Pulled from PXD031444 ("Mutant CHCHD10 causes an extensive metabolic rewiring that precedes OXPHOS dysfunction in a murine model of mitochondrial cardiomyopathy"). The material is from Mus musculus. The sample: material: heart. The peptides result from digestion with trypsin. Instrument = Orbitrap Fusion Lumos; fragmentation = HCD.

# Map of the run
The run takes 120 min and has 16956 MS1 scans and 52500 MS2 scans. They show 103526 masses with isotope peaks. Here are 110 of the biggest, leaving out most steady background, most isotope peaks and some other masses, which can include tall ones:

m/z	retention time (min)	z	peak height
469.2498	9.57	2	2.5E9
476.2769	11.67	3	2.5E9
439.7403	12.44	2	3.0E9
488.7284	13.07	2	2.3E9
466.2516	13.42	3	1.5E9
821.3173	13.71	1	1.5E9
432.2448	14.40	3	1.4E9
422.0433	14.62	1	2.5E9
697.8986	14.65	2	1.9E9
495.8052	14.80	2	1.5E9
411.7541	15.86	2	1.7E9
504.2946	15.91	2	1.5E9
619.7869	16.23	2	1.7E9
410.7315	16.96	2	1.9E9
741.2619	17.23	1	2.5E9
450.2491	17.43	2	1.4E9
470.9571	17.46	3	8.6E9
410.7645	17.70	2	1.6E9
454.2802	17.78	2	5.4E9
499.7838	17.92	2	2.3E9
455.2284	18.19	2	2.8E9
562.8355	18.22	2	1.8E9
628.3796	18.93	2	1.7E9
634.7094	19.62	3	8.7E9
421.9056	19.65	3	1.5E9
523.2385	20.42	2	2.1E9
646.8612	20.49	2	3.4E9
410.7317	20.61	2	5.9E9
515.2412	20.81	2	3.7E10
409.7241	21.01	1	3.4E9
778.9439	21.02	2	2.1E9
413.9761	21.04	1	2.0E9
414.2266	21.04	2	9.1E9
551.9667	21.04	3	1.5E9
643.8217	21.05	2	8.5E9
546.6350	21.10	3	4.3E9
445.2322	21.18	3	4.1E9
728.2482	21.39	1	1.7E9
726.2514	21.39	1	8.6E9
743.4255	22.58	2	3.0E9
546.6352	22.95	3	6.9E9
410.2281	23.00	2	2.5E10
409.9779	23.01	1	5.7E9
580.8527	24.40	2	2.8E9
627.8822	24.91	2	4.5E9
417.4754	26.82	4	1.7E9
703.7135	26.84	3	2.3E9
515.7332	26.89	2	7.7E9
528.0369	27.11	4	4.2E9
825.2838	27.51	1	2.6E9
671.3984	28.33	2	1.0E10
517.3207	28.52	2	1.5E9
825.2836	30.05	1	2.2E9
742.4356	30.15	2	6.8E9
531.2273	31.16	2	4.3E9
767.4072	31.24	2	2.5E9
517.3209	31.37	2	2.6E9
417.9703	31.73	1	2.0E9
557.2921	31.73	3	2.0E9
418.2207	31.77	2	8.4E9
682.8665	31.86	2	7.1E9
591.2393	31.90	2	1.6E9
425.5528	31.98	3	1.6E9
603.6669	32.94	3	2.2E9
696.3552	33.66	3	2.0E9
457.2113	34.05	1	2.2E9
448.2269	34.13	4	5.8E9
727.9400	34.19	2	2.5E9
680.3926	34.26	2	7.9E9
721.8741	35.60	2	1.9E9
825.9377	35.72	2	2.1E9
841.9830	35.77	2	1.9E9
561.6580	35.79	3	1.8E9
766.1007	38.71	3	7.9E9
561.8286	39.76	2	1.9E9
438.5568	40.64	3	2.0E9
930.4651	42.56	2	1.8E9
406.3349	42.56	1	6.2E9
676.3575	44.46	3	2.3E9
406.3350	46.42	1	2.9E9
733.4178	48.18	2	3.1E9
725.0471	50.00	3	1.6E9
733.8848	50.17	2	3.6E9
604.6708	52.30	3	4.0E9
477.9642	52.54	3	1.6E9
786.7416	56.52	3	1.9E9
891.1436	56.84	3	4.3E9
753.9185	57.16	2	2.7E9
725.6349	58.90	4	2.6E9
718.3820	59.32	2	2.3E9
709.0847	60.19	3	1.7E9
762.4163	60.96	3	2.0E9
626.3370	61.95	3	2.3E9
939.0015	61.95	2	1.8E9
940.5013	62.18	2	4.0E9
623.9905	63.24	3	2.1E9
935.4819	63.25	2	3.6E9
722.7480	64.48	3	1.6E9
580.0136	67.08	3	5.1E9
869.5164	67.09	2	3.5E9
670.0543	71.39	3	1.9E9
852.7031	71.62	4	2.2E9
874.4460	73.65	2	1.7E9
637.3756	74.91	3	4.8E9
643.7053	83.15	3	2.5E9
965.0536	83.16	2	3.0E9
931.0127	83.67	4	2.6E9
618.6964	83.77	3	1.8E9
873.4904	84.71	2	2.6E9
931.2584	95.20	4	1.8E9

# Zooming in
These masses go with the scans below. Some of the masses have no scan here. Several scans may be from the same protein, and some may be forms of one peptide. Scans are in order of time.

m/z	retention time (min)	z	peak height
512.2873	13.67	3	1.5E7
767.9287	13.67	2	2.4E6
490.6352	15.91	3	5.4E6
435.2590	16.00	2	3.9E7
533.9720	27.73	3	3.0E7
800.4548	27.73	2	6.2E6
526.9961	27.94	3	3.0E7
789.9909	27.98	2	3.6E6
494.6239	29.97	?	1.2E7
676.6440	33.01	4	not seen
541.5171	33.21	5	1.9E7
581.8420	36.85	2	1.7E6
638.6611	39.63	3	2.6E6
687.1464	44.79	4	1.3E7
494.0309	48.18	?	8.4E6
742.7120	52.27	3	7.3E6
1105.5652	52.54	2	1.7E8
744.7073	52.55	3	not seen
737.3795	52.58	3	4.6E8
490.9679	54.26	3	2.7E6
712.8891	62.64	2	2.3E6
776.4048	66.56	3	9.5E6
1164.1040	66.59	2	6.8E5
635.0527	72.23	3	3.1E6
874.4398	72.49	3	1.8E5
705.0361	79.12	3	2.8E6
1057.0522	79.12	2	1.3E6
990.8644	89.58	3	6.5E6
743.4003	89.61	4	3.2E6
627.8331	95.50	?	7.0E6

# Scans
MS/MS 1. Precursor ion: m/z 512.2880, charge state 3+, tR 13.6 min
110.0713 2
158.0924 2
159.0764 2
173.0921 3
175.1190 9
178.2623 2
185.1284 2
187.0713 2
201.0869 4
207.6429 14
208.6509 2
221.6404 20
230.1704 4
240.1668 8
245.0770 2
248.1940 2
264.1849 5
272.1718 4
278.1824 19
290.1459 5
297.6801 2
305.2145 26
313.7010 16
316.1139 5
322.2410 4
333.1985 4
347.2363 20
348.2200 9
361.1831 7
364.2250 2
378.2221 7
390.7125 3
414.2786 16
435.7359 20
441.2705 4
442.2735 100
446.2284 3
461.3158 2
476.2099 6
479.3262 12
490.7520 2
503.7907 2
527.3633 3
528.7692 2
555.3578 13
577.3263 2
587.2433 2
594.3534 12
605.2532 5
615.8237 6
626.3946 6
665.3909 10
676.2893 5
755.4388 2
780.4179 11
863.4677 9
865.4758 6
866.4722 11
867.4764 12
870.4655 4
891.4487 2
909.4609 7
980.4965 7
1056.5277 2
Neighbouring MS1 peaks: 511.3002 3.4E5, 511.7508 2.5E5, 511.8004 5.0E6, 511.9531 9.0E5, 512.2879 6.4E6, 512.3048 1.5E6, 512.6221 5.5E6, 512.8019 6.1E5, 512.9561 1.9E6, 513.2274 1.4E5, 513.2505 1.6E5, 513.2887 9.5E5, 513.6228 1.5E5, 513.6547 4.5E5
Putative peptide: [TMTpro]-HIATANMFGIR (good, 95%)
From: Large ribosomal subunit protein uL16m (Mrpl16, Q99N93)
Marked peaks:
442.27	b1+
305.21	whole tag
221.64	b1++
278.18	b2++
313.70	b3++
414.28	a1+
555.36	b2+
175.12	y1+
909.46	y8+
980.50	y9+
626.39	b3+
173.09	internal AT
527.36	a2+
446.23	y8-H2O++
110.07	H immonium
158.09	y1-NH3+
185.13	internal IA
490.75	y9++
891.45	y8-H2O+
364.23	b4++

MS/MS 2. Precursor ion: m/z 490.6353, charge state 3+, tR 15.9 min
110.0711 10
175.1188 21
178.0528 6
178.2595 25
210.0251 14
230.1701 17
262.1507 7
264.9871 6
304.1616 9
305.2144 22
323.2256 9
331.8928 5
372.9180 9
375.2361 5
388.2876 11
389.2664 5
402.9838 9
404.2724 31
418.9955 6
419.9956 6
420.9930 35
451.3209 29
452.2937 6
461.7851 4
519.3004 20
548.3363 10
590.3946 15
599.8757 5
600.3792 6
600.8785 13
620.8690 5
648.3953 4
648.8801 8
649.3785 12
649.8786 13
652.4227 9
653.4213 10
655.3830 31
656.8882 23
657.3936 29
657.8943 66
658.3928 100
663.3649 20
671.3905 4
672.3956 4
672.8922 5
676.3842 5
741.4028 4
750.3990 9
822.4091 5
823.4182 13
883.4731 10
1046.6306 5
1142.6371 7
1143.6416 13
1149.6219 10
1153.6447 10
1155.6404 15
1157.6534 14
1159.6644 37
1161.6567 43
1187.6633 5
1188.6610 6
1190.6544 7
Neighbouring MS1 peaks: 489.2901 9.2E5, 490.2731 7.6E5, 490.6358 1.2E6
Putative peptide: unassigned

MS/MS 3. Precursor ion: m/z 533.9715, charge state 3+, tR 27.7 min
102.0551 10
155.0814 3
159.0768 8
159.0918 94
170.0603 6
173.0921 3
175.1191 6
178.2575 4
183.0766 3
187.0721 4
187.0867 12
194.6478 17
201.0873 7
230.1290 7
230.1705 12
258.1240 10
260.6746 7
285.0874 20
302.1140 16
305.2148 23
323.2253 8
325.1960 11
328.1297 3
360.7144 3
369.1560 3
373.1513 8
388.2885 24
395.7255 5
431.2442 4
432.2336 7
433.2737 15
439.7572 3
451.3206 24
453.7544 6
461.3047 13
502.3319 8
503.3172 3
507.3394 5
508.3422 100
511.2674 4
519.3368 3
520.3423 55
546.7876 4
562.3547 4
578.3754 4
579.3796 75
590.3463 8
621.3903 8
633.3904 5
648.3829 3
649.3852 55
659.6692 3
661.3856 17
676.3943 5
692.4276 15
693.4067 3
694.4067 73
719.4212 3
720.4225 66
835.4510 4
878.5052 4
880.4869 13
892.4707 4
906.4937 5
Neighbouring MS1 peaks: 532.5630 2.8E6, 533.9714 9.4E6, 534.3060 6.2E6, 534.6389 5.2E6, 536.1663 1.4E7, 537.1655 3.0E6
Putative peptide: SK[TMTpro]EAWDAGK[TMTpro] (firm, 99%)
From: Acetyl-CoA acetyltransferase, mitochondrial (Acat1, Q8QZT1)
Marked peaks:
508.34	y2+
159.09	W immonium
579.38	y3+
694.41	y4+
720.42	b4+
520.34	b2+
649.39	b3+
451.32	y1+
305.21	whole tag
302.11	internal WD
692.43	a4+
880.49	y5+
325.20	b3++
102.06	E immonium
258.12	internal AW
373.15	internal AWD
621.39	a3+
502.33	b2-H2O+
159.08	internal DA-CO
260.67	b2++
230.13	internal AW-CO
201.09	internal EA
432.23	y5-NH3++
453.75	b5++
676.39	y4-H2O+
633.39	internal K[TMTpro]EA
906.49	b5+
562.35	y3-NH3+
187.07	internal DA
878.51	a5+
511.27	b6++
546.79	b7++
183.08	internal EA-H2O
173.09	internal EA-CO
360.71	b4++
503.32	b2-NH3+

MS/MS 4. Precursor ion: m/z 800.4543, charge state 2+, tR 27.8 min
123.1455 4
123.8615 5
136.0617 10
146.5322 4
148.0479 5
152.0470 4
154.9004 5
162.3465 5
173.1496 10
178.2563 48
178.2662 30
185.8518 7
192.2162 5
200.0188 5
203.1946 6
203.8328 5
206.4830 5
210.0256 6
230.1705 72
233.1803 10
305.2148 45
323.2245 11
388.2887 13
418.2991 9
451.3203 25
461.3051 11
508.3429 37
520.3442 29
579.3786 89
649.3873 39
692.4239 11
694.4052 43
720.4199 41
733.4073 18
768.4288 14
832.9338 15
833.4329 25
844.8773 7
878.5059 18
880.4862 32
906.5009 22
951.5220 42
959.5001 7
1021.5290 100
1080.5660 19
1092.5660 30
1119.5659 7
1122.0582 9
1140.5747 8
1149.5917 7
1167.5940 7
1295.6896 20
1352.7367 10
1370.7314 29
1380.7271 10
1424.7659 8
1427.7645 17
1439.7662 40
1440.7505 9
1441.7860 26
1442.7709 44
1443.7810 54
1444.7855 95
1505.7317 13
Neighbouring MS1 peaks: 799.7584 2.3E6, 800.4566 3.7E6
The same neutral mass as scan 3, in a different charge state and at about the same time. The peaks in common include scan 3's b3+, b4+, b5+, y1+, y2+, y3+, y4+ and y5+.
Putative peptide: SK[TMTpro]EAWDAGK[TMTpro] (firm, 99%)
From: Acetyl-CoA acetyltransferase, mitochondrial (Acat1, Q8QZT1)
Marked peaks:
1021.53	b6+
579.38	y3+
305.21	whole tag
694.41	y4+
951.52	y6+
720.42	b4+
649.39	b3+
508.34	y2+
880.49	y5+
1092.57	b7+
520.34	b2+
451.32	y1+
906.50	b5+
1080.57	y7+
878.51	a5+
692.42	a4+
1149.59	b8+

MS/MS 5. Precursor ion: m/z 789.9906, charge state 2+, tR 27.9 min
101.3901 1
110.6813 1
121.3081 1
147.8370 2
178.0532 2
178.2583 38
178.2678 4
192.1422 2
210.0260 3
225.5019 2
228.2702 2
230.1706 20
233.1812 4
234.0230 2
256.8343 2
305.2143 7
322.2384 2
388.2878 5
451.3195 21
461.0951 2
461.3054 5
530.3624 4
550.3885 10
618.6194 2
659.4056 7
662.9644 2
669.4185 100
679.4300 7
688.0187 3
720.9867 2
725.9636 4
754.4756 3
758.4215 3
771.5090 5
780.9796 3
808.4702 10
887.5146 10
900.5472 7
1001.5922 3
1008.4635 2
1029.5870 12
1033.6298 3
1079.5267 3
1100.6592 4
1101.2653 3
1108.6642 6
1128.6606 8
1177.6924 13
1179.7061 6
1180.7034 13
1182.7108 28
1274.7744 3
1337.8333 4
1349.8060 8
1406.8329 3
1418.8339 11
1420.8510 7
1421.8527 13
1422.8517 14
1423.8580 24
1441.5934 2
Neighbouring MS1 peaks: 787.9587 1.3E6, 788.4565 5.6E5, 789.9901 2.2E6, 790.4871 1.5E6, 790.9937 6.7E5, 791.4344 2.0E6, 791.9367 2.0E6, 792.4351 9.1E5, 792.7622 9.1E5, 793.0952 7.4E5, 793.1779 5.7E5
Putative peptide: AGIPK[TMTpro]EEVK[TMTpro] (firm, 99%)
From: Acetyl-CoA acetyltransferase, mitochondrial (Acat1, Q8QZT1)
Marked peaks:
669.42	y6++
451.32	y1+
1029.59	b7+
887.51	internal PK[TMTpro]EEV
808.47	y4+
550.39	y2+
1128.66	b8+
900.55	b6+
679.43	y3+
305.21	whole tag
659.41	internal PK[TMTpro]E
771.51	b5+
725.96	y7++
1100.66	a8+
1337.83	y6+
1001.59	a7+
754.48	y8++
780.98	precursor-H2O++

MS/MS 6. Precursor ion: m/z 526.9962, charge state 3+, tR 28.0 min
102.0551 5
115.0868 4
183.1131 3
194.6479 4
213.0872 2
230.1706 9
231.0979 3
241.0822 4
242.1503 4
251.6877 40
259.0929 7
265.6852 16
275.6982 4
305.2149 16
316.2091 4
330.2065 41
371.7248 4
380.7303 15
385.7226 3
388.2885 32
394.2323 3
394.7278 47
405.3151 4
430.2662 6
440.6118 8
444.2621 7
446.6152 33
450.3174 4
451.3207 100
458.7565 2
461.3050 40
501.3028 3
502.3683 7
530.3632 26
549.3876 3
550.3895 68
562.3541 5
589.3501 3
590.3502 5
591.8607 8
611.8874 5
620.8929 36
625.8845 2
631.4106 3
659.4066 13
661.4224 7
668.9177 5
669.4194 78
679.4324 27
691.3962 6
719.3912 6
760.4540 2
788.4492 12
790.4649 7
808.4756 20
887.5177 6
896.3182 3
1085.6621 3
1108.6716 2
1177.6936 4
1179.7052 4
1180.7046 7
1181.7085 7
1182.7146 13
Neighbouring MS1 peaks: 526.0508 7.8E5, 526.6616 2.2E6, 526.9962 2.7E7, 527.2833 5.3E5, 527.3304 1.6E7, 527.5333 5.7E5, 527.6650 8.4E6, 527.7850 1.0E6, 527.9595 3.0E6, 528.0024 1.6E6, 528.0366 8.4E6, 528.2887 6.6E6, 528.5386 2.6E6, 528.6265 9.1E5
The same neutral mass as scan 5, in a different charge state and at about the same time. Recurring here: that scan's y1+, y2+, y3+, y4+ and y6++.
Putative peptide: AGIPK[TMTpro]EEVK[TMTpro] (firm, 99%)
From: Acetyl-CoA acetyltransferase, mitochondrial (Acat1, Q8QZT1)
Marked peaks:
451.32	y1+
669.42	y6++
550.39	y2+
620.89	y5++
446.62	y6+++
679.43	y3+
530.36	internal PK[TMTpro]
808.48	y4+
305.21	whole tag
659.41	internal PK[TMTpro]E
788.45	internal PK[TMTpro]EE
790.46	y4-H2O+
259.09	internal EE
502.37	internal PK[TMTpro]-CO
661.42	y3-H2O+
691.40	internal K[TMTpro]EE
887.52	internal PK[TMTpro]EEV
562.35	internal K[TMTpro]E
102.06	E immonium
611.89	y5-H2O++
241.08	internal EE-H2O
242.15	b3+
275.70	y2++
231.10	internal EE-CO

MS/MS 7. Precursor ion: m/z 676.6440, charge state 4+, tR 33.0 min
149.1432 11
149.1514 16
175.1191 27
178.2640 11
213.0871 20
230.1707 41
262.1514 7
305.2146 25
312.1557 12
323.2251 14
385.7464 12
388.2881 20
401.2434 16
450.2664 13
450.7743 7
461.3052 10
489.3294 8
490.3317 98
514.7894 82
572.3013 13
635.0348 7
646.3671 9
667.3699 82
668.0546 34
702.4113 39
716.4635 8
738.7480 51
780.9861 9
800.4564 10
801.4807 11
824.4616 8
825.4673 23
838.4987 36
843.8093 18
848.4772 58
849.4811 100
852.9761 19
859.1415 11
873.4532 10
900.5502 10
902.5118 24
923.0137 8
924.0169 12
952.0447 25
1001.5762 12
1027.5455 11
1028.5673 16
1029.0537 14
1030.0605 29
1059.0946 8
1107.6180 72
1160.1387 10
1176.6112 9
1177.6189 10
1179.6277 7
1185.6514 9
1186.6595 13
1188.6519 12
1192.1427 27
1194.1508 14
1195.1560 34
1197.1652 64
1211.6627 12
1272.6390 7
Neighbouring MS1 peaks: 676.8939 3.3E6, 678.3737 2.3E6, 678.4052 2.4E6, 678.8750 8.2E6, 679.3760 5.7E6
Putative peptide: GK[TMTpro]PDVVVK[TMTpro]EDEEYK[TMTpro]R (firm, 99%)
From: Acetyl-CoA acetyltransferase, mitochondrial (Acat1, Q8QZT1)
Marked peaks:
490.33	b2+
514.79	y5++
1107.62	y13++
738.75	y13+++
702.41	b4+
838.50	b10++
668.05	y11+++
175.12	y1+
305.21	whole tag
952.04	y10++
902.51	y9++
213.09	internal PD
852.98	y8++
401.24	b5++
1028.57	y5+
572.30	y6++
450.27	y4++
385.75	y3++
1001.58	y11++
312.16	internal PDV
801.48	b5+
900.55	b6+
780.99	b9++
1059.09	y12++
716.46	b8++
1272.64	y7+
450.77	b6++
635.03	y10+++

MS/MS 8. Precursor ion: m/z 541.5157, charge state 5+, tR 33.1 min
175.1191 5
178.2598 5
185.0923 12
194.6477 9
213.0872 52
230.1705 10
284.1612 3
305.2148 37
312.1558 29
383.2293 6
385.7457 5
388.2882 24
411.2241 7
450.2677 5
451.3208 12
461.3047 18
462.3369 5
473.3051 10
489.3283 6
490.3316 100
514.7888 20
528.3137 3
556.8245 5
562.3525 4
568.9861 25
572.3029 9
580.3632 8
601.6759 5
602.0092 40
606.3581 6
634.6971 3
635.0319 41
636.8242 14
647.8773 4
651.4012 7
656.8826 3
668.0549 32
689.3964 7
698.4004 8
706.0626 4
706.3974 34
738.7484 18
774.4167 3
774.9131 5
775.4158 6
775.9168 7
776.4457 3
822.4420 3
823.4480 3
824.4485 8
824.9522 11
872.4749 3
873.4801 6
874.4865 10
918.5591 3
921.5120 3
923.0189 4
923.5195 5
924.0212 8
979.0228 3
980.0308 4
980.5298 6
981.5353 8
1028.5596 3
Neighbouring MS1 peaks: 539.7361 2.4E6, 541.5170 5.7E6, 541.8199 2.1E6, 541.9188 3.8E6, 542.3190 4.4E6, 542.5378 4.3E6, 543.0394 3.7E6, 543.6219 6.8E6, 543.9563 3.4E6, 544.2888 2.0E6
The same neutral mass as scan 7, in a different charge state and at about the same time. Recurring here: scan 7's y1+, y3++, y4++, y5++, y6++, y10+++, y11+++ and y13+++.
Putative peptide: GK[TMTpro]PDVVVK[TMTpro]EDEEYK[TMTpro]R (firm, 99%)
From: Acetyl-CoA acetyltransferase, mitochondrial (Acat1, Q8QZT1)
Marked peaks:
490.33	b2+
213.09	internal PD
635.03	y10+++
602.01	y9+++
305.21	whole tag
706.40	y12+++
668.05	y11+++
312.16	internal PDV
568.99	y8+++
514.79	y5++
738.75	y13+++
636.82	y7++
185.09	internal PD-CO
473.31	b2-NH3+
572.30	y6++
411.22	internal PDVV
175.12	y1+
450.27	y4++
462.34	a2+
385.75	y3++
562.35	internal K[TMTpro]E
776.45	internal VK[TMTpro]ED

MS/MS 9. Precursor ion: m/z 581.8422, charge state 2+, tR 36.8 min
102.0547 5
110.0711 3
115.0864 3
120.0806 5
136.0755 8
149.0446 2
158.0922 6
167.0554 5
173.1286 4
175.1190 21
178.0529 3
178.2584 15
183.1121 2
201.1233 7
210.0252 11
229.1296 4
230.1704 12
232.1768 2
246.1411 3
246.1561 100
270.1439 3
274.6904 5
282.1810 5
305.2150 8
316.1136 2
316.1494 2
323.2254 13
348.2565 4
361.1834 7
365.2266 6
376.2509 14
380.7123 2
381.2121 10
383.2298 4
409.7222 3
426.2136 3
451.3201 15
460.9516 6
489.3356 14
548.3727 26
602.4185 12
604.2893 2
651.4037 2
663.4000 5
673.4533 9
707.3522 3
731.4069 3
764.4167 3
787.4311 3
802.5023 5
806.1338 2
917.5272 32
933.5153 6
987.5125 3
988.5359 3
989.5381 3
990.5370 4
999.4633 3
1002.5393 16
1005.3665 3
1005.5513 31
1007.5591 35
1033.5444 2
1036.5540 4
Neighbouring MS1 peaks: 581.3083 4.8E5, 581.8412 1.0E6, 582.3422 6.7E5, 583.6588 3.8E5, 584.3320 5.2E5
Putative peptide: [TMTpro]-ALLAEDAR (firm, 99%)
From: FAST kinase domain-containing protein 4 (Tbrg4, Q91YM4)
Marked peaks:
246.16	y2+
917.53	b6+
175.12	y1+
376.25	b1+
489.34	b2+
602.42	b3+
673.45	b4+
305.22	whole tag
361.18	y3+
158.09	y1-NH3+
802.50	b5+
102.05	E immonium
348.26	a1+
229.13	y2-NH3+
787.43	y7+
316.11	internal AED

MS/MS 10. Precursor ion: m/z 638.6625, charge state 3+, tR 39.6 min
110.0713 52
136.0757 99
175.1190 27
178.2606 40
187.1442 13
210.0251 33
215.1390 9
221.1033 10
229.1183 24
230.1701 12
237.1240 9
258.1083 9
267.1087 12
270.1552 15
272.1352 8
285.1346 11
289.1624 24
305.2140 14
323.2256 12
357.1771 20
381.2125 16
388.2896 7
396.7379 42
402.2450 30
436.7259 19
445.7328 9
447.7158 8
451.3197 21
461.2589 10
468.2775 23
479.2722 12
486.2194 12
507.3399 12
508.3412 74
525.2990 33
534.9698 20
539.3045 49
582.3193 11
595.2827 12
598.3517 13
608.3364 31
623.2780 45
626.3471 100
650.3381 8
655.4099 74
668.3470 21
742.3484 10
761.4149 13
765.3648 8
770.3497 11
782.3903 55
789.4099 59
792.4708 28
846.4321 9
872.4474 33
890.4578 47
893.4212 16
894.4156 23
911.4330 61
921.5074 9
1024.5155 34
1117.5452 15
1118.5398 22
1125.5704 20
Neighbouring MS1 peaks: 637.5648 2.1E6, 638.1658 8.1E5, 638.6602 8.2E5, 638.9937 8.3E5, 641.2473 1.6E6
Putative peptide: [TMTpro]-YGTYTLENEHLNR (firm, 99%)
From: Vesicle transport through interaction with t-SNAREs homolog 1B (Vti1b, O88384)
Marked peaks:
626.35	b3+
136.08	Y immonium
911.43	y7+
789.41	b4+
782.39	y6+
110.07	H immonium
539.30	y4+
890.46	b5+
1024.52	y8+
525.30	b2+
872.45	b5-H2O+
608.34	b3-H2O+
402.25	y3+
175.12	y1+
289.16	y2+
468.28	b1+
668.35	y5+
357.18	internal LEN
1125.57	y9+
893.42	y7-H2O+
270.16	y4++
305.21	whole tag
761.41	a4+
598.35	a3+
187.14	internal TL-CO
267.11	internal EH
486.22	internal LENE
215.14	internal TL
272.14	y2-NH3+
650.34	y5-H2O+
765.36	y6-NH3+

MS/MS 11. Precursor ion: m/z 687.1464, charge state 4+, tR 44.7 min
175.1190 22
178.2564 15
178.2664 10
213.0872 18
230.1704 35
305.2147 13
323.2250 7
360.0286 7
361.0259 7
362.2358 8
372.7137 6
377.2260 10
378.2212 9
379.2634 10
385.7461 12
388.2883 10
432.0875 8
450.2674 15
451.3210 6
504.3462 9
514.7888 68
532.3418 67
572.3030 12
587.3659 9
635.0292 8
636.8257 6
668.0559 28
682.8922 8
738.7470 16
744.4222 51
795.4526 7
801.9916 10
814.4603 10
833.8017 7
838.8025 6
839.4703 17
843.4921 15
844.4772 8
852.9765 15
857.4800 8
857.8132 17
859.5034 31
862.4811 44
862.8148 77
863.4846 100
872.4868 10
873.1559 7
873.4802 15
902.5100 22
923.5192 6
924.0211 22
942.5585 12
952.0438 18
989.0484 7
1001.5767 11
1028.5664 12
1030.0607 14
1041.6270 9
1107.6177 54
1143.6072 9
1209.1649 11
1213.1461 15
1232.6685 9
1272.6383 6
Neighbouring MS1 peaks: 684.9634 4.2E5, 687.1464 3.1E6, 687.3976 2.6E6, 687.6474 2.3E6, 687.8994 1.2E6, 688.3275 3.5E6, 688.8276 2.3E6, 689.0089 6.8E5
Compared with scan 7, the neutral mass is about 42.01 Da heavier. Recurring here: that scan's y8++, y9++, y10++, y10+++, y11++, y11+++, y13++ and y13+++. Moved by the same mass, divided by the ion's charge: scan 7's b2+ to 532.34, b4+ to 744.42, b5+ to 843.49, b6+ to 942.56, b9++ to 801.99.
Putative peptide: [TMTpro]-GK[Acetyl]PDVVVK[TMTpro]EDEEYK[TMTpro]R (good, 90%)
From: Acetyl-CoA acetyltransferase, mitochondrial (Acat1, Q8QZT1)
Marked peaks:
514.79	y5++
532.34	b2+
1107.62	y13++
744.42	b4+
859.50	b10++
668.06	y11+++
175.12	y1+
902.51	y9++
924.02	b11++
213.09	internal PD
952.04	y10++
738.75	y13+++
450.27	y4++
852.98	y8++
843.49	b5+
305.21	whole tag
572.30	y6++
942.56	b6+
1028.57	y5+
385.75	y3++
1001.58	y11++
801.99	b9++
504.35	a2+
1143.61	y6+
1041.63	b7+
682.89	precursor-NH3++++
362.24	b1+
635.03	y10+++
795.45	y14+++
1272.64	y7+
372.71	b4++
636.83	y7++

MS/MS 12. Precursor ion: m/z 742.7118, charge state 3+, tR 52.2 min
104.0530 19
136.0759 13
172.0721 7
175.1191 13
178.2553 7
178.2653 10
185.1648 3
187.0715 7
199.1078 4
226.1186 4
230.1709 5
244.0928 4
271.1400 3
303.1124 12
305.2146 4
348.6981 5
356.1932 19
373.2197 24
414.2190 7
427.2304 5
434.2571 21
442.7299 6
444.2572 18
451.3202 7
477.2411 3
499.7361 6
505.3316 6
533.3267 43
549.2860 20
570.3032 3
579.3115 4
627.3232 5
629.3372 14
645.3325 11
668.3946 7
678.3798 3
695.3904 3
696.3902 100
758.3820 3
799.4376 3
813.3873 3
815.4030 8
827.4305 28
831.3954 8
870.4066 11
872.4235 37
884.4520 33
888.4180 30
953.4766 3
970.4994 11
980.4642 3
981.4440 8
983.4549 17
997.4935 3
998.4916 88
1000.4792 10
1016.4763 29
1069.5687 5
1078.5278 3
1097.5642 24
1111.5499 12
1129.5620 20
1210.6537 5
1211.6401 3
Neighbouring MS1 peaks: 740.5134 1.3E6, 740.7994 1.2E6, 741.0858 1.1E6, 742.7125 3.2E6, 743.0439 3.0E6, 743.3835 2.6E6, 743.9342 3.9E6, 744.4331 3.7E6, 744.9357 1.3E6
Putative peptide: [TMTpro]-EVYMGNVIQGGEGQAP[Oxidation]TR (firm, 99%)
From: Acetyl-CoA acetyltransferase, mitochondrial (Acat1, Q8QZT1)
Marked peaks:
696.39	b3+
998.49	b6+
533.33	b2+
884.45	b5+
888.42	y9+
1016.48	y10+
827.43	b4+
1097.56	b7+
434.26	b1+
1129.56	y11+
104.05	M immonium
356.19	internal IQGG
175.12	y1+
136.08	Y immonium
1111.55	y11-H2O+
303.11	internal MGN
970.50	a6+
870.41	y9-H2O+
645.33	y6+
831.40	y8+
668.39	a3+
187.07	internal GE
172.07	internal GN
499.74	y10-H2O++
505.33	a2+
1210.65	b8+
1069.57	a7+
627.32	y6-H2O+
244.09	internal GGE
305.21	whole tag
799.44	a4+
271.14	internal GNV
678.38	b3-H2O+
813.39	y8-H2O+
570.30	y5-H2O+

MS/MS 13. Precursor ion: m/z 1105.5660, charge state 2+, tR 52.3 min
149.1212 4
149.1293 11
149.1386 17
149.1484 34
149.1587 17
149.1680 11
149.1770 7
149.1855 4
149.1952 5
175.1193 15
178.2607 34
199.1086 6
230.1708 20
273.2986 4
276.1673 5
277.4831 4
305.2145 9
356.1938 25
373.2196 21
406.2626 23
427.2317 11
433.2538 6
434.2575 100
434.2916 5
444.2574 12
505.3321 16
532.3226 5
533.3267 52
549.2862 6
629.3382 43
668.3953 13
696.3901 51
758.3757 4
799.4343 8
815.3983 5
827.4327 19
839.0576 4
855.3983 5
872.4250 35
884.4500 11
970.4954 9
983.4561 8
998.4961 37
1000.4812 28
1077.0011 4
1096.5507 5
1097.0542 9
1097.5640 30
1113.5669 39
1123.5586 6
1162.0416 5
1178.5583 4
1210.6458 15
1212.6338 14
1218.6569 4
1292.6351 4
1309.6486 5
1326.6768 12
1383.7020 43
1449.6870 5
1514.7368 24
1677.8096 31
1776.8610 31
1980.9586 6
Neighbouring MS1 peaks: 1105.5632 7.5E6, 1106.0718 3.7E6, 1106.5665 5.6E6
Relative to scan 12, the neutral mass is about 16.00 Da lighter. The peaks in common include scan 12's b2+, b3+, b4+, b5+, b6+, b7+, b8+ and y1+. Shifted by that mass: that scan's y6+ to 629.34, y8+ to 815.40, y9+ to 872.43, y10+ to 1000.48, y11+ to 1113.57.
Putative peptide: [TMTpro]-EVYMGNVIQGGEGQAPTR (firm, 99%)
From: Acetyl-CoA acetyltransferase, mitochondrial (Acat1, Q8QZT1)
Marked peaks:
434.26	b1+
533.33	b2+
696.39	b3+
629.34	y6+
1383.70	y14+
1113.57	y11+
998.50	b6+
872.43	y9+
1677.81	y16+
1776.86	y17+
1097.56	b7+
1000.48	y10+
356.19	y3-NH3+
1514.74	y15+
406.26	a1+
373.22	y3+
827.43	b4+
505.33	a2+
175.12	y1+
1210.65	b8+
1212.63	y12+
668.40	a3+
444.26	y4+
1326.68	y13+
427.23	y4-NH3+
884.45	b5+
1097.05	precursor-NH3++
970.50	a6+
305.21	whole tag
983.46	y10-NH3+
799.43	a4+
199.11	internal PT
855.40	y9-NH3+
1309.65	y13-NH3+
1096.55	precursor-H2O++
815.40	y8+
276.17	y2+
758.38	y7+

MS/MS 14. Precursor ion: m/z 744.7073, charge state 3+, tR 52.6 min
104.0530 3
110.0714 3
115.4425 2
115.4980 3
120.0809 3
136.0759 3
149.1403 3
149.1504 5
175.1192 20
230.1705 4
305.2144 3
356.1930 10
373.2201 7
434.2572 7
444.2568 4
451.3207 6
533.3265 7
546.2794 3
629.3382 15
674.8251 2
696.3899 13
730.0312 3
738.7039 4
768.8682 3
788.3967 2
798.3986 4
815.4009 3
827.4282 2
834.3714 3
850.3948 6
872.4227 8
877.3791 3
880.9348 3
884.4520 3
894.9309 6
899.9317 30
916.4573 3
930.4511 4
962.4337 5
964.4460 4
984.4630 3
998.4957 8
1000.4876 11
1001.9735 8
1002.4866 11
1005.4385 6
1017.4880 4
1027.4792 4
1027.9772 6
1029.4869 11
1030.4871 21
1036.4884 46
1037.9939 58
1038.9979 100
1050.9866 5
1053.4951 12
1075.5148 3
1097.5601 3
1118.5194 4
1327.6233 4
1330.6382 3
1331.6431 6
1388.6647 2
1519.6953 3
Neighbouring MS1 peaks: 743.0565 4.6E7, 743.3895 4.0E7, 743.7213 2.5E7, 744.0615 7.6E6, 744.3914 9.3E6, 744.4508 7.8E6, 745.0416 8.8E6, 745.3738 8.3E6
Putative peptide: unknown

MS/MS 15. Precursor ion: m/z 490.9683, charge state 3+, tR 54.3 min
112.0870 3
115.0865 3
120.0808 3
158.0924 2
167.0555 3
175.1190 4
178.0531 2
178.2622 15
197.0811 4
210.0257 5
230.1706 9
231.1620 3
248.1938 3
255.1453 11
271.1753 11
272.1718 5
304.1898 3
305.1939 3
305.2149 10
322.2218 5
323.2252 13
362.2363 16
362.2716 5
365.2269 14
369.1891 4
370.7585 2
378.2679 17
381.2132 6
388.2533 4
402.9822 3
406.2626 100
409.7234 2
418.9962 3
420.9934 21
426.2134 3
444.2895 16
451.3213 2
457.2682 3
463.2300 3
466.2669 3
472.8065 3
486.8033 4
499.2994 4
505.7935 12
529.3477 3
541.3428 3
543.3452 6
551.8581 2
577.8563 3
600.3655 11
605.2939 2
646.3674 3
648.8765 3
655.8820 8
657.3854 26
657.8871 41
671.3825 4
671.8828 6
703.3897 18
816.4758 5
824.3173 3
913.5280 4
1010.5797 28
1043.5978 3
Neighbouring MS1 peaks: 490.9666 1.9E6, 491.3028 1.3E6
Putative peptide: [TMTpro]-RPPLGFLNPR (firm, 99%)
From: Tripeptidyl-peptidase 1 (Tpp1, O89023)
Marked peaks:
1010.58	y9+
703.39	y6+
505.79	y9++
600.37	b8++
271.18	b2-NH3++
255.15	y2-NH3+
305.21	whole tag
543.35	b7++
272.17	y2+
816.48	y7+
913.53	y8+
175.12	y1+
486.80	b6++
499.30	y4+
369.19	y3-NH3+
120.08	F immonium
231.16	b1++
541.34	b2-NH3+
457.27	y8++
646.37	y5+
112.09	R-NH3 immonium
158.09	y1-NH3+

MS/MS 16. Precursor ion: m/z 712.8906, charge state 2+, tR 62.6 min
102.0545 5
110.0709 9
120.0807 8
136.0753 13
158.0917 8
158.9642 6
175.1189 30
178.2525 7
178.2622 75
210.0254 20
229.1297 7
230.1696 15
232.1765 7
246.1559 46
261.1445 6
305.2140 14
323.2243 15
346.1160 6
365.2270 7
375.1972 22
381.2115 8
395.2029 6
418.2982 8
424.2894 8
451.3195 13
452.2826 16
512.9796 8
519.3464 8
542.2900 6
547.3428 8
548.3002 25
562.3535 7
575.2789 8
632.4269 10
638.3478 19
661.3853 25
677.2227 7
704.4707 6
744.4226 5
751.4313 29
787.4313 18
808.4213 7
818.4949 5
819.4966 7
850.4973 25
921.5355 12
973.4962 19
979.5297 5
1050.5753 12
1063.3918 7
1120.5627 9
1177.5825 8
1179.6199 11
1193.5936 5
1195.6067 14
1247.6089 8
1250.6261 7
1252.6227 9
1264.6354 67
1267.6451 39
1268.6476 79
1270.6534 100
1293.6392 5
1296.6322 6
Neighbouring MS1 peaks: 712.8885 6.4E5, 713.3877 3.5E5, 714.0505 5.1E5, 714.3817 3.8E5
Putative peptide: [TMTpro]-FGELVAEEAR (firm, 99%)
From: ATP-binding cassette sub-family D member 1 (Abcd1, P48410)
Marked peaks:
246.16	y2+
175.12	y1+
751.43	b4+
850.50	b5+
375.20	y3+
638.35	b3+
973.50	y9+
787.43	y7+
452.28	b1+
305.21	whole tag
921.54	b6+
1050.58	b7+
1179.62	b8+
120.08	F immonium
158.09	y1-NH3+
575.28	y5+
424.29	a1+
229.13	y2-NH3+
102.05	E immonium

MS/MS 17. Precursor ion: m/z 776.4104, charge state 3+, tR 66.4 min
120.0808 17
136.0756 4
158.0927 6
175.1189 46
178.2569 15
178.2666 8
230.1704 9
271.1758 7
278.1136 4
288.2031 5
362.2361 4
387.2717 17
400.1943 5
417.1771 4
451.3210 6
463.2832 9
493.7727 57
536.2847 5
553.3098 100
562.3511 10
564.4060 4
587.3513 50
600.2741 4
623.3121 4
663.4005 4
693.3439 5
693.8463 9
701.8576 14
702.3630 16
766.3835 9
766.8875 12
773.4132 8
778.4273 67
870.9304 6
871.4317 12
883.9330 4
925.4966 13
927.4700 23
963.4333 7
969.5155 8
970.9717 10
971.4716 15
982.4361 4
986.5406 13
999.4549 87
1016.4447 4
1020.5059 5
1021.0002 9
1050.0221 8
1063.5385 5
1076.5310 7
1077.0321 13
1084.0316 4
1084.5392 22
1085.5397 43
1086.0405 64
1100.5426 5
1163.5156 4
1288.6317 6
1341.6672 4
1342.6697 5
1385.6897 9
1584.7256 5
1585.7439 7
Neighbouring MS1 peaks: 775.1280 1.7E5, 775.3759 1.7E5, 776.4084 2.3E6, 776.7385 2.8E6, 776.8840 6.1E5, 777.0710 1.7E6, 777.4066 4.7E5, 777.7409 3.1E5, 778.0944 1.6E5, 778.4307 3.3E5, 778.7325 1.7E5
Putative peptide: [TMTpro]-GTVTDFPGFDGRADAEVLR (good, 90%)
From: Annexin A5 (Anxa5, P48036)
Marked peaks:
778.43	b5+
493.77	y9++
587.35	y5+
175.12	y1+
1084.54	y10-NH3+
120.08	F immonium
387.27	y3+
702.36	y13++ isotope
971.47	b16++ isotope
701.86	y13++
986.54	y9+
925.50	b6+
766.89	y14-H2O++ isotope
871.43	b14++ isotope
970.97	b16++
562.35	b3+
1385.69	y13-NH3+
463.28	b2+
693.85	y13-NH3++ isotope
1021.00	b17++ isotope
766.38	y14-H2O++
773.41	y7+
969.52	y9-NH3+
271.18	y2-NH3+
158.09	y1-NH3+
870.93	b14++
1288.63	y12-NH3+
1342.67	b10+ isotope
693.34	y13-NH3++
288.20	y2+
400.19	internal DGRA
1020.51	b17++
1341.67	b10+
663.40	b4+
362.24	b1+
417.18	internal DFPG

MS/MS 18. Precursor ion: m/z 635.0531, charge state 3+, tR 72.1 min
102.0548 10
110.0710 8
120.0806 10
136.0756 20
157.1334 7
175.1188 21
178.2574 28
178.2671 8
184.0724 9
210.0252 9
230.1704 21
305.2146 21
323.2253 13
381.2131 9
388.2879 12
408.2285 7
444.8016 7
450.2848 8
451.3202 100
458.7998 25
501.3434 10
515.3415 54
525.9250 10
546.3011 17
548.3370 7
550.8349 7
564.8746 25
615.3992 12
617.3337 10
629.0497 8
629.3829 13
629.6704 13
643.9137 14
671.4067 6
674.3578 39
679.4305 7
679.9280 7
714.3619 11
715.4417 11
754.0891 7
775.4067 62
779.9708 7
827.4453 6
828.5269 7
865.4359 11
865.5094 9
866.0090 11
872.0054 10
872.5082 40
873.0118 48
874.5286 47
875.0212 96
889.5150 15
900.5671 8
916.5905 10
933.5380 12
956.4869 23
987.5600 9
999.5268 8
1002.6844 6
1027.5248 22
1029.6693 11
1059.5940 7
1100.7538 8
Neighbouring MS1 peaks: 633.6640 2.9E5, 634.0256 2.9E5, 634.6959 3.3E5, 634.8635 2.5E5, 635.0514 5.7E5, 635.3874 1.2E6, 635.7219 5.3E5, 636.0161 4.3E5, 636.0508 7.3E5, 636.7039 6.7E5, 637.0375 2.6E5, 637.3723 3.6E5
Putative peptide: [TMTpro]-LRSALALVTGAGSGIGR (firm, 99%)
From: (3R)-3-hydroxyacyl-CoA dehydrogenase (Hsd17b8, P50171)
Marked peaks:
775.41	y9+
515.34	b7++
674.36	y8+
564.87	b8++
458.80	b6++
305.21	whole tag
175.12	y1+
546.30	y6+
643.91	b10++
629.38	precursor-NH3+++
615.40	b9++
1029.67	b7+
715.44	b4-NH3+
617.33	y7+
916.59	b6+
987.56	y11+
629.05	precursor-H2O+++
450.28	b6-NH3++
679.93	b11++ isotope
779.97	b14++
679.43	b11++
828.53	b5-NH3+

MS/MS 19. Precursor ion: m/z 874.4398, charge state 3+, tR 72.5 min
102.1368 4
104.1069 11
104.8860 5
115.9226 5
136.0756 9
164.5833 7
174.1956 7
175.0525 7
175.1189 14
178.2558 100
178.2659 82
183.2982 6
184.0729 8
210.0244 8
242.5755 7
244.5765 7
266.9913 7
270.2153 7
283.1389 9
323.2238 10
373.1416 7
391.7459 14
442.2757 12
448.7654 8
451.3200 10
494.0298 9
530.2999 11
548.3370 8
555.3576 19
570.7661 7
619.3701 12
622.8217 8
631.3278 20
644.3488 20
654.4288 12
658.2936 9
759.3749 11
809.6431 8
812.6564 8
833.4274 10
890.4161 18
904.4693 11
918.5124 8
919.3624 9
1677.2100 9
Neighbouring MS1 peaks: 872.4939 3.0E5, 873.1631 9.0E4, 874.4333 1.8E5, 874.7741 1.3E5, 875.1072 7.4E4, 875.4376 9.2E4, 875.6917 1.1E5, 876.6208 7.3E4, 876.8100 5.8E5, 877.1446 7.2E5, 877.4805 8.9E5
Putative peptide: [TMTpro]-HLVQNYSDVEELMDAGNINR (firm, 99%)
From: Kinesin-like protein KIF16B (Kif16b, B1AVY7)
Marked peaks:
644.35	y6+
631.33	b8++
555.36	b2+
890.42	y8+
391.75	b4++
175.12	y1+
654.43	b3+
442.28	b1+
759.37	y7+
530.30	b6++
136.08	Y immonium
622.82	b8-NH3++
448.77	b5++

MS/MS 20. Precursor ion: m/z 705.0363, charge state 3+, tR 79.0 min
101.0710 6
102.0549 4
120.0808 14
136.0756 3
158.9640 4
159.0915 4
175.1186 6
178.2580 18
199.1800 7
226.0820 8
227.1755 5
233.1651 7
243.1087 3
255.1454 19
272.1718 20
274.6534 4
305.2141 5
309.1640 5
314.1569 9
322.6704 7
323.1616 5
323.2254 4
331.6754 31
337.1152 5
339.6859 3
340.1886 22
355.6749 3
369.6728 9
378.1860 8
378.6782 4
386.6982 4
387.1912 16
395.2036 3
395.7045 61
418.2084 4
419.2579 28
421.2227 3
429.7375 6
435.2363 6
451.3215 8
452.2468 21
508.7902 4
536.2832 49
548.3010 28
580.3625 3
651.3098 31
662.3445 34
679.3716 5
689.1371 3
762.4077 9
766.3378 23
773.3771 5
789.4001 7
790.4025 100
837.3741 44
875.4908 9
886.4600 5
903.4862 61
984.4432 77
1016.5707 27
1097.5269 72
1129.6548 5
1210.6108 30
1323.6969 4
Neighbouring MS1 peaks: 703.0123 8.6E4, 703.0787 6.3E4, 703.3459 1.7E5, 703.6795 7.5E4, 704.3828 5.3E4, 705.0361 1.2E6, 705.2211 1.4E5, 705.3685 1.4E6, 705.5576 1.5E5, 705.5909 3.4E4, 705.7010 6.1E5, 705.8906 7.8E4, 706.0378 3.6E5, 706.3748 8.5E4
Putative peptide: [TMTpro]-NENQLIIFADDTYPR (firm, 99%)
From: Splicing factor 3B subunit 3 (Sf3b3, Q921M3)
Marked peaks:
790.40	b4+
984.44	y8+
1097.53	y9+
903.49	b5+
536.28	y4+
837.37	y7+
662.34	b3+
651.31	y5+
1210.61	y10+
548.30	b2+
419.26	b1+
1016.57	b6+
766.34	y6+
272.17	y2+
255.15	y2-NH3+
120.08	F immonium
762.41	a4+
875.49	a5+
199.18	internal LI-CO
175.12	y1+
435.24	y3+
101.07	Q immonium
886.46	b5-NH3+
227.18	internal LI
305.21	whole tag
773.38	b4-NH3+
1129.65	b7+
1323.70	y11+
418.21	y3-NH3+
102.05	E immonium
136.08	Y immonium
243.11	internal NQ

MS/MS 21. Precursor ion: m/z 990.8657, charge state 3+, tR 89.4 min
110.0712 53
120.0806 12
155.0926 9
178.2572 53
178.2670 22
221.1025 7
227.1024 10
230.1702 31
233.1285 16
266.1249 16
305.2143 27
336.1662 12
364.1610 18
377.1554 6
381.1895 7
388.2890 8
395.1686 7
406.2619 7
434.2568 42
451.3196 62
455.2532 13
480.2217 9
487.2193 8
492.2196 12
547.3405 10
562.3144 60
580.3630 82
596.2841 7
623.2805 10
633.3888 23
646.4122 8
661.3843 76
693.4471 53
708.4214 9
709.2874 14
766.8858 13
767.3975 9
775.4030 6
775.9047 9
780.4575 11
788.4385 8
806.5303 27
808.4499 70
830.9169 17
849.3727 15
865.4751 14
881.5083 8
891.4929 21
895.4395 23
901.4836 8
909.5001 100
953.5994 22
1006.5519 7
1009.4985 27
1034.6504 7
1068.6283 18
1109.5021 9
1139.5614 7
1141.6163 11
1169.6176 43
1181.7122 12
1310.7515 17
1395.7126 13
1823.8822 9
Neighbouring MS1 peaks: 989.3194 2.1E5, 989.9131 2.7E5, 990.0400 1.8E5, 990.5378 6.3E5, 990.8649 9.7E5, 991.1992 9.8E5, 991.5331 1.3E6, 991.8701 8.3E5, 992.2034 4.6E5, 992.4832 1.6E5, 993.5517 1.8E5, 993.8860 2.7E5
Putative peptide: [TMTpro]-EQVFTPYPEHQELDFLIEK[TMTpro] (firm, 99%)
From: FAST kinase domain-containing protein 4 (Tbrg4, Q91YM4)
Marked peaks:
909.50	b5+
580.36	y2+
661.38	b3+
808.45	b4+
451.32	y1+
562.31	b2+
110.07	H immonium
693.45	y3+
1169.62	b7+
434.26	b1+
1009.50	b14++
305.21	whole tag
806.53	y4+
895.44	b12++
633.39	a3+
953.60	y5+
891.49	b5-H2O+
364.16	internal PEH
1068.63	y6+
830.92	b11++
1310.75	y8+
266.12	internal HQ
1395.71	b9+
766.89	b10++
120.08	F immonium
492.22	internal PEHQ
1181.71	y7+
780.46	a4+
1141.62	a7+
227.10	internal PE
881.51	a5+
901.48	y12++
487.22	internal PYPE
788.44	y10++
406.26	a1+
1006.55	b6+
1139.56	b16++
395.17	internal EHQ
377.16	internal EHQ-H2O

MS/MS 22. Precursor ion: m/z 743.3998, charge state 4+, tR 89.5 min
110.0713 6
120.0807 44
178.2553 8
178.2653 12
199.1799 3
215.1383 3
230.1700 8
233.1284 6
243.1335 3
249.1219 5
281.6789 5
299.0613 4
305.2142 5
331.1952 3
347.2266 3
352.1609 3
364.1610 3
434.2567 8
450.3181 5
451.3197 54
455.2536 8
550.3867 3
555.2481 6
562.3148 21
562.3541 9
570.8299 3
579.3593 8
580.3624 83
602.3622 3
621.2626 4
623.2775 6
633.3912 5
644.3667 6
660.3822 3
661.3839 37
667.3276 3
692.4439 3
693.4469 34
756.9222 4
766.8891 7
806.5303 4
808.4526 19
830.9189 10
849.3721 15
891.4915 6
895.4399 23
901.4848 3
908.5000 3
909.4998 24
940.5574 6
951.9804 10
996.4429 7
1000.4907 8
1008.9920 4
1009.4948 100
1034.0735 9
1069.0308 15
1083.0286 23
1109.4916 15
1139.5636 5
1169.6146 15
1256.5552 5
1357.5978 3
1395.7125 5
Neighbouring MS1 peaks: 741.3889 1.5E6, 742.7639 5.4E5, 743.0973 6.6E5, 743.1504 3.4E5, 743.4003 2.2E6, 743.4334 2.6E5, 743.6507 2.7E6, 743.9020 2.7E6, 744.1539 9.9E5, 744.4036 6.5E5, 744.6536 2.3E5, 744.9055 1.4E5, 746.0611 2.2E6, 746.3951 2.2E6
Same neutral mass as scan 21, at another charge and at about the same time. Recurring here: that scan's b12++, b14++, b16++, y1+, y2+, y3+, y4+ and y12++.
Putative peptide: [TMTpro]-EQVFTPYPEHQELDFLIEK[TMTpro] (firm, 99%)
From: FAST kinase domain-containing protein 4 (Tbrg4, Q91YM4)
Marked peaks:
1009.49	b14++
580.36	y2+
451.32	y1+
120.08	F immonium
661.38	b3+
693.45	y3+
909.50	b5+
1083.03	b15++
895.44	b12++
562.31	b2+
808.45	b4+
1169.61	b7+
830.92	b11++
951.98	b13++
562.35	y2-H2O+
1000.49	b14-H2O++
434.26	b1+
766.89	b10++
110.07	H immonium
891.49	b5-H2O+
281.68	y2-H2O++
633.39	a3+
305.21	whole tag
1139.56	b16++
1395.71	b9+
249.12	internal FT
806.53	y4+
621.26	internal PEHQE
243.13	internal EL
901.48	y12++
215.14	internal EL-CO
364.16	internal PEH
347.23	y3++

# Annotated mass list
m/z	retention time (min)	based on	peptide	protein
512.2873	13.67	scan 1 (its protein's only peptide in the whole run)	[TMTpro]-HIATANMFGIR	Mrpl16 (rests on one peptide)
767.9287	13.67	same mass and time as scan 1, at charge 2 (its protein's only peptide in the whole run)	[TMTpro]-HIATANMFGIR	Mrpl16 (rests on one peptide)
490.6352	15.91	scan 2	not assigned	-
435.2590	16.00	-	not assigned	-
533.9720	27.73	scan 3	SK[TMTpro]EAWDAGK[TMTpro]	Acat1
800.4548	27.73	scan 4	SK[TMTpro]EAWDAGK[TMTpro]	Acat1
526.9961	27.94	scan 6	AGIPK[TMTpro]EEVK[TMTpro]	Acat1
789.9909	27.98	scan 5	AGIPK[TMTpro]EEVK[TMTpro]	Acat1
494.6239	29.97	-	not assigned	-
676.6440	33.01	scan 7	GK[TMTpro]PDVVVK[TMTpro]EDEEYK[TMTpro]R	Acat1
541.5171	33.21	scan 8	GK[TMTpro]PDVVVK[TMTpro]EDEEYK[TMTpro]R	Acat1
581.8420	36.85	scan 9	[TMTpro]-ALLAEDAR	Tbrg4
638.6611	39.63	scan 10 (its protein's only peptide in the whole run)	[TMTpro]-YGTYTLENEHLNR	Vti1b (rests on one peptide)
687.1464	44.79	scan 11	[TMTpro]-GK[Acetyl]PDVVVK[TMTpro]EDEEYK[TMTpro]R	Acat1
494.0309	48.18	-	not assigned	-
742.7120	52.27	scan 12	[TMTpro]-EVYMGNVIQGGEGQAP[Oxidation]TR	Acat1
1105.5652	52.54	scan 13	[TMTpro]-EVYMGNVIQGGEGQAPTR	Acat1
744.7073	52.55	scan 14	not assigned	-
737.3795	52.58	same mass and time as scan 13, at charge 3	[TMTpro]-EVYMGNVIQGGEGQAPTR	Acat1
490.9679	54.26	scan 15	[TMTpro]-RPPLGFLNPR	Tpp1
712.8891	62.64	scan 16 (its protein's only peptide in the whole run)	[TMTpro]-FGELVAEEAR	Abcd1 (rests on one peptide)
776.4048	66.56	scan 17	[TMTpro]-GTVTDFPGFDGRADAEVLR	Anxa5
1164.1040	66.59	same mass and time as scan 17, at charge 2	[TMTpro]-GTVTDFPGFDGRADAEVLR	Anxa5
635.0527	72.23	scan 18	[TMTpro]-LRSALALVTGAGSGIGR	Hsd17b8
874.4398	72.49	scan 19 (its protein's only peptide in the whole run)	[TMTpro]-HLVQNYSDVEELMDAGNINR	Kif16b (rests on one peptide)
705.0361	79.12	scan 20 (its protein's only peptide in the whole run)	[TMTpro]-NENQLIIFADDTYPR	Sf3b3 (rests on one peptide)
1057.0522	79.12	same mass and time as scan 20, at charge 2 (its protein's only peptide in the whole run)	[TMTpro]-NENQLIIFADDTYPR	Sf3b3 (rests on one peptide)
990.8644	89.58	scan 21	[TMTpro]-EQVFTPYPEHQELDFLIEK[TMTpro]	Tbrg4
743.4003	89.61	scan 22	[TMTpro]-EQVFTPYPEHQELDFLIEK[TMTpro]	Tbrg4
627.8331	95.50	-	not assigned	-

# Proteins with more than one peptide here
- Scans 3, 4, 5, 6, 7, 8, 11, 12 and 13: 4 peptides of Acetyl-CoA acetyltransferase, mitochondrial (Acat1, Q8QZT1). These scans cover residues 76-102, 219-227 and 241-255 of its 424 residues.
- Scans 9, 21 and 22: 2 peptides of FAST kinase domain-containing protein 4 (Tbrg4, Q91YM4). These scans cover residues 58-76 and 117-124 of its 630 residues.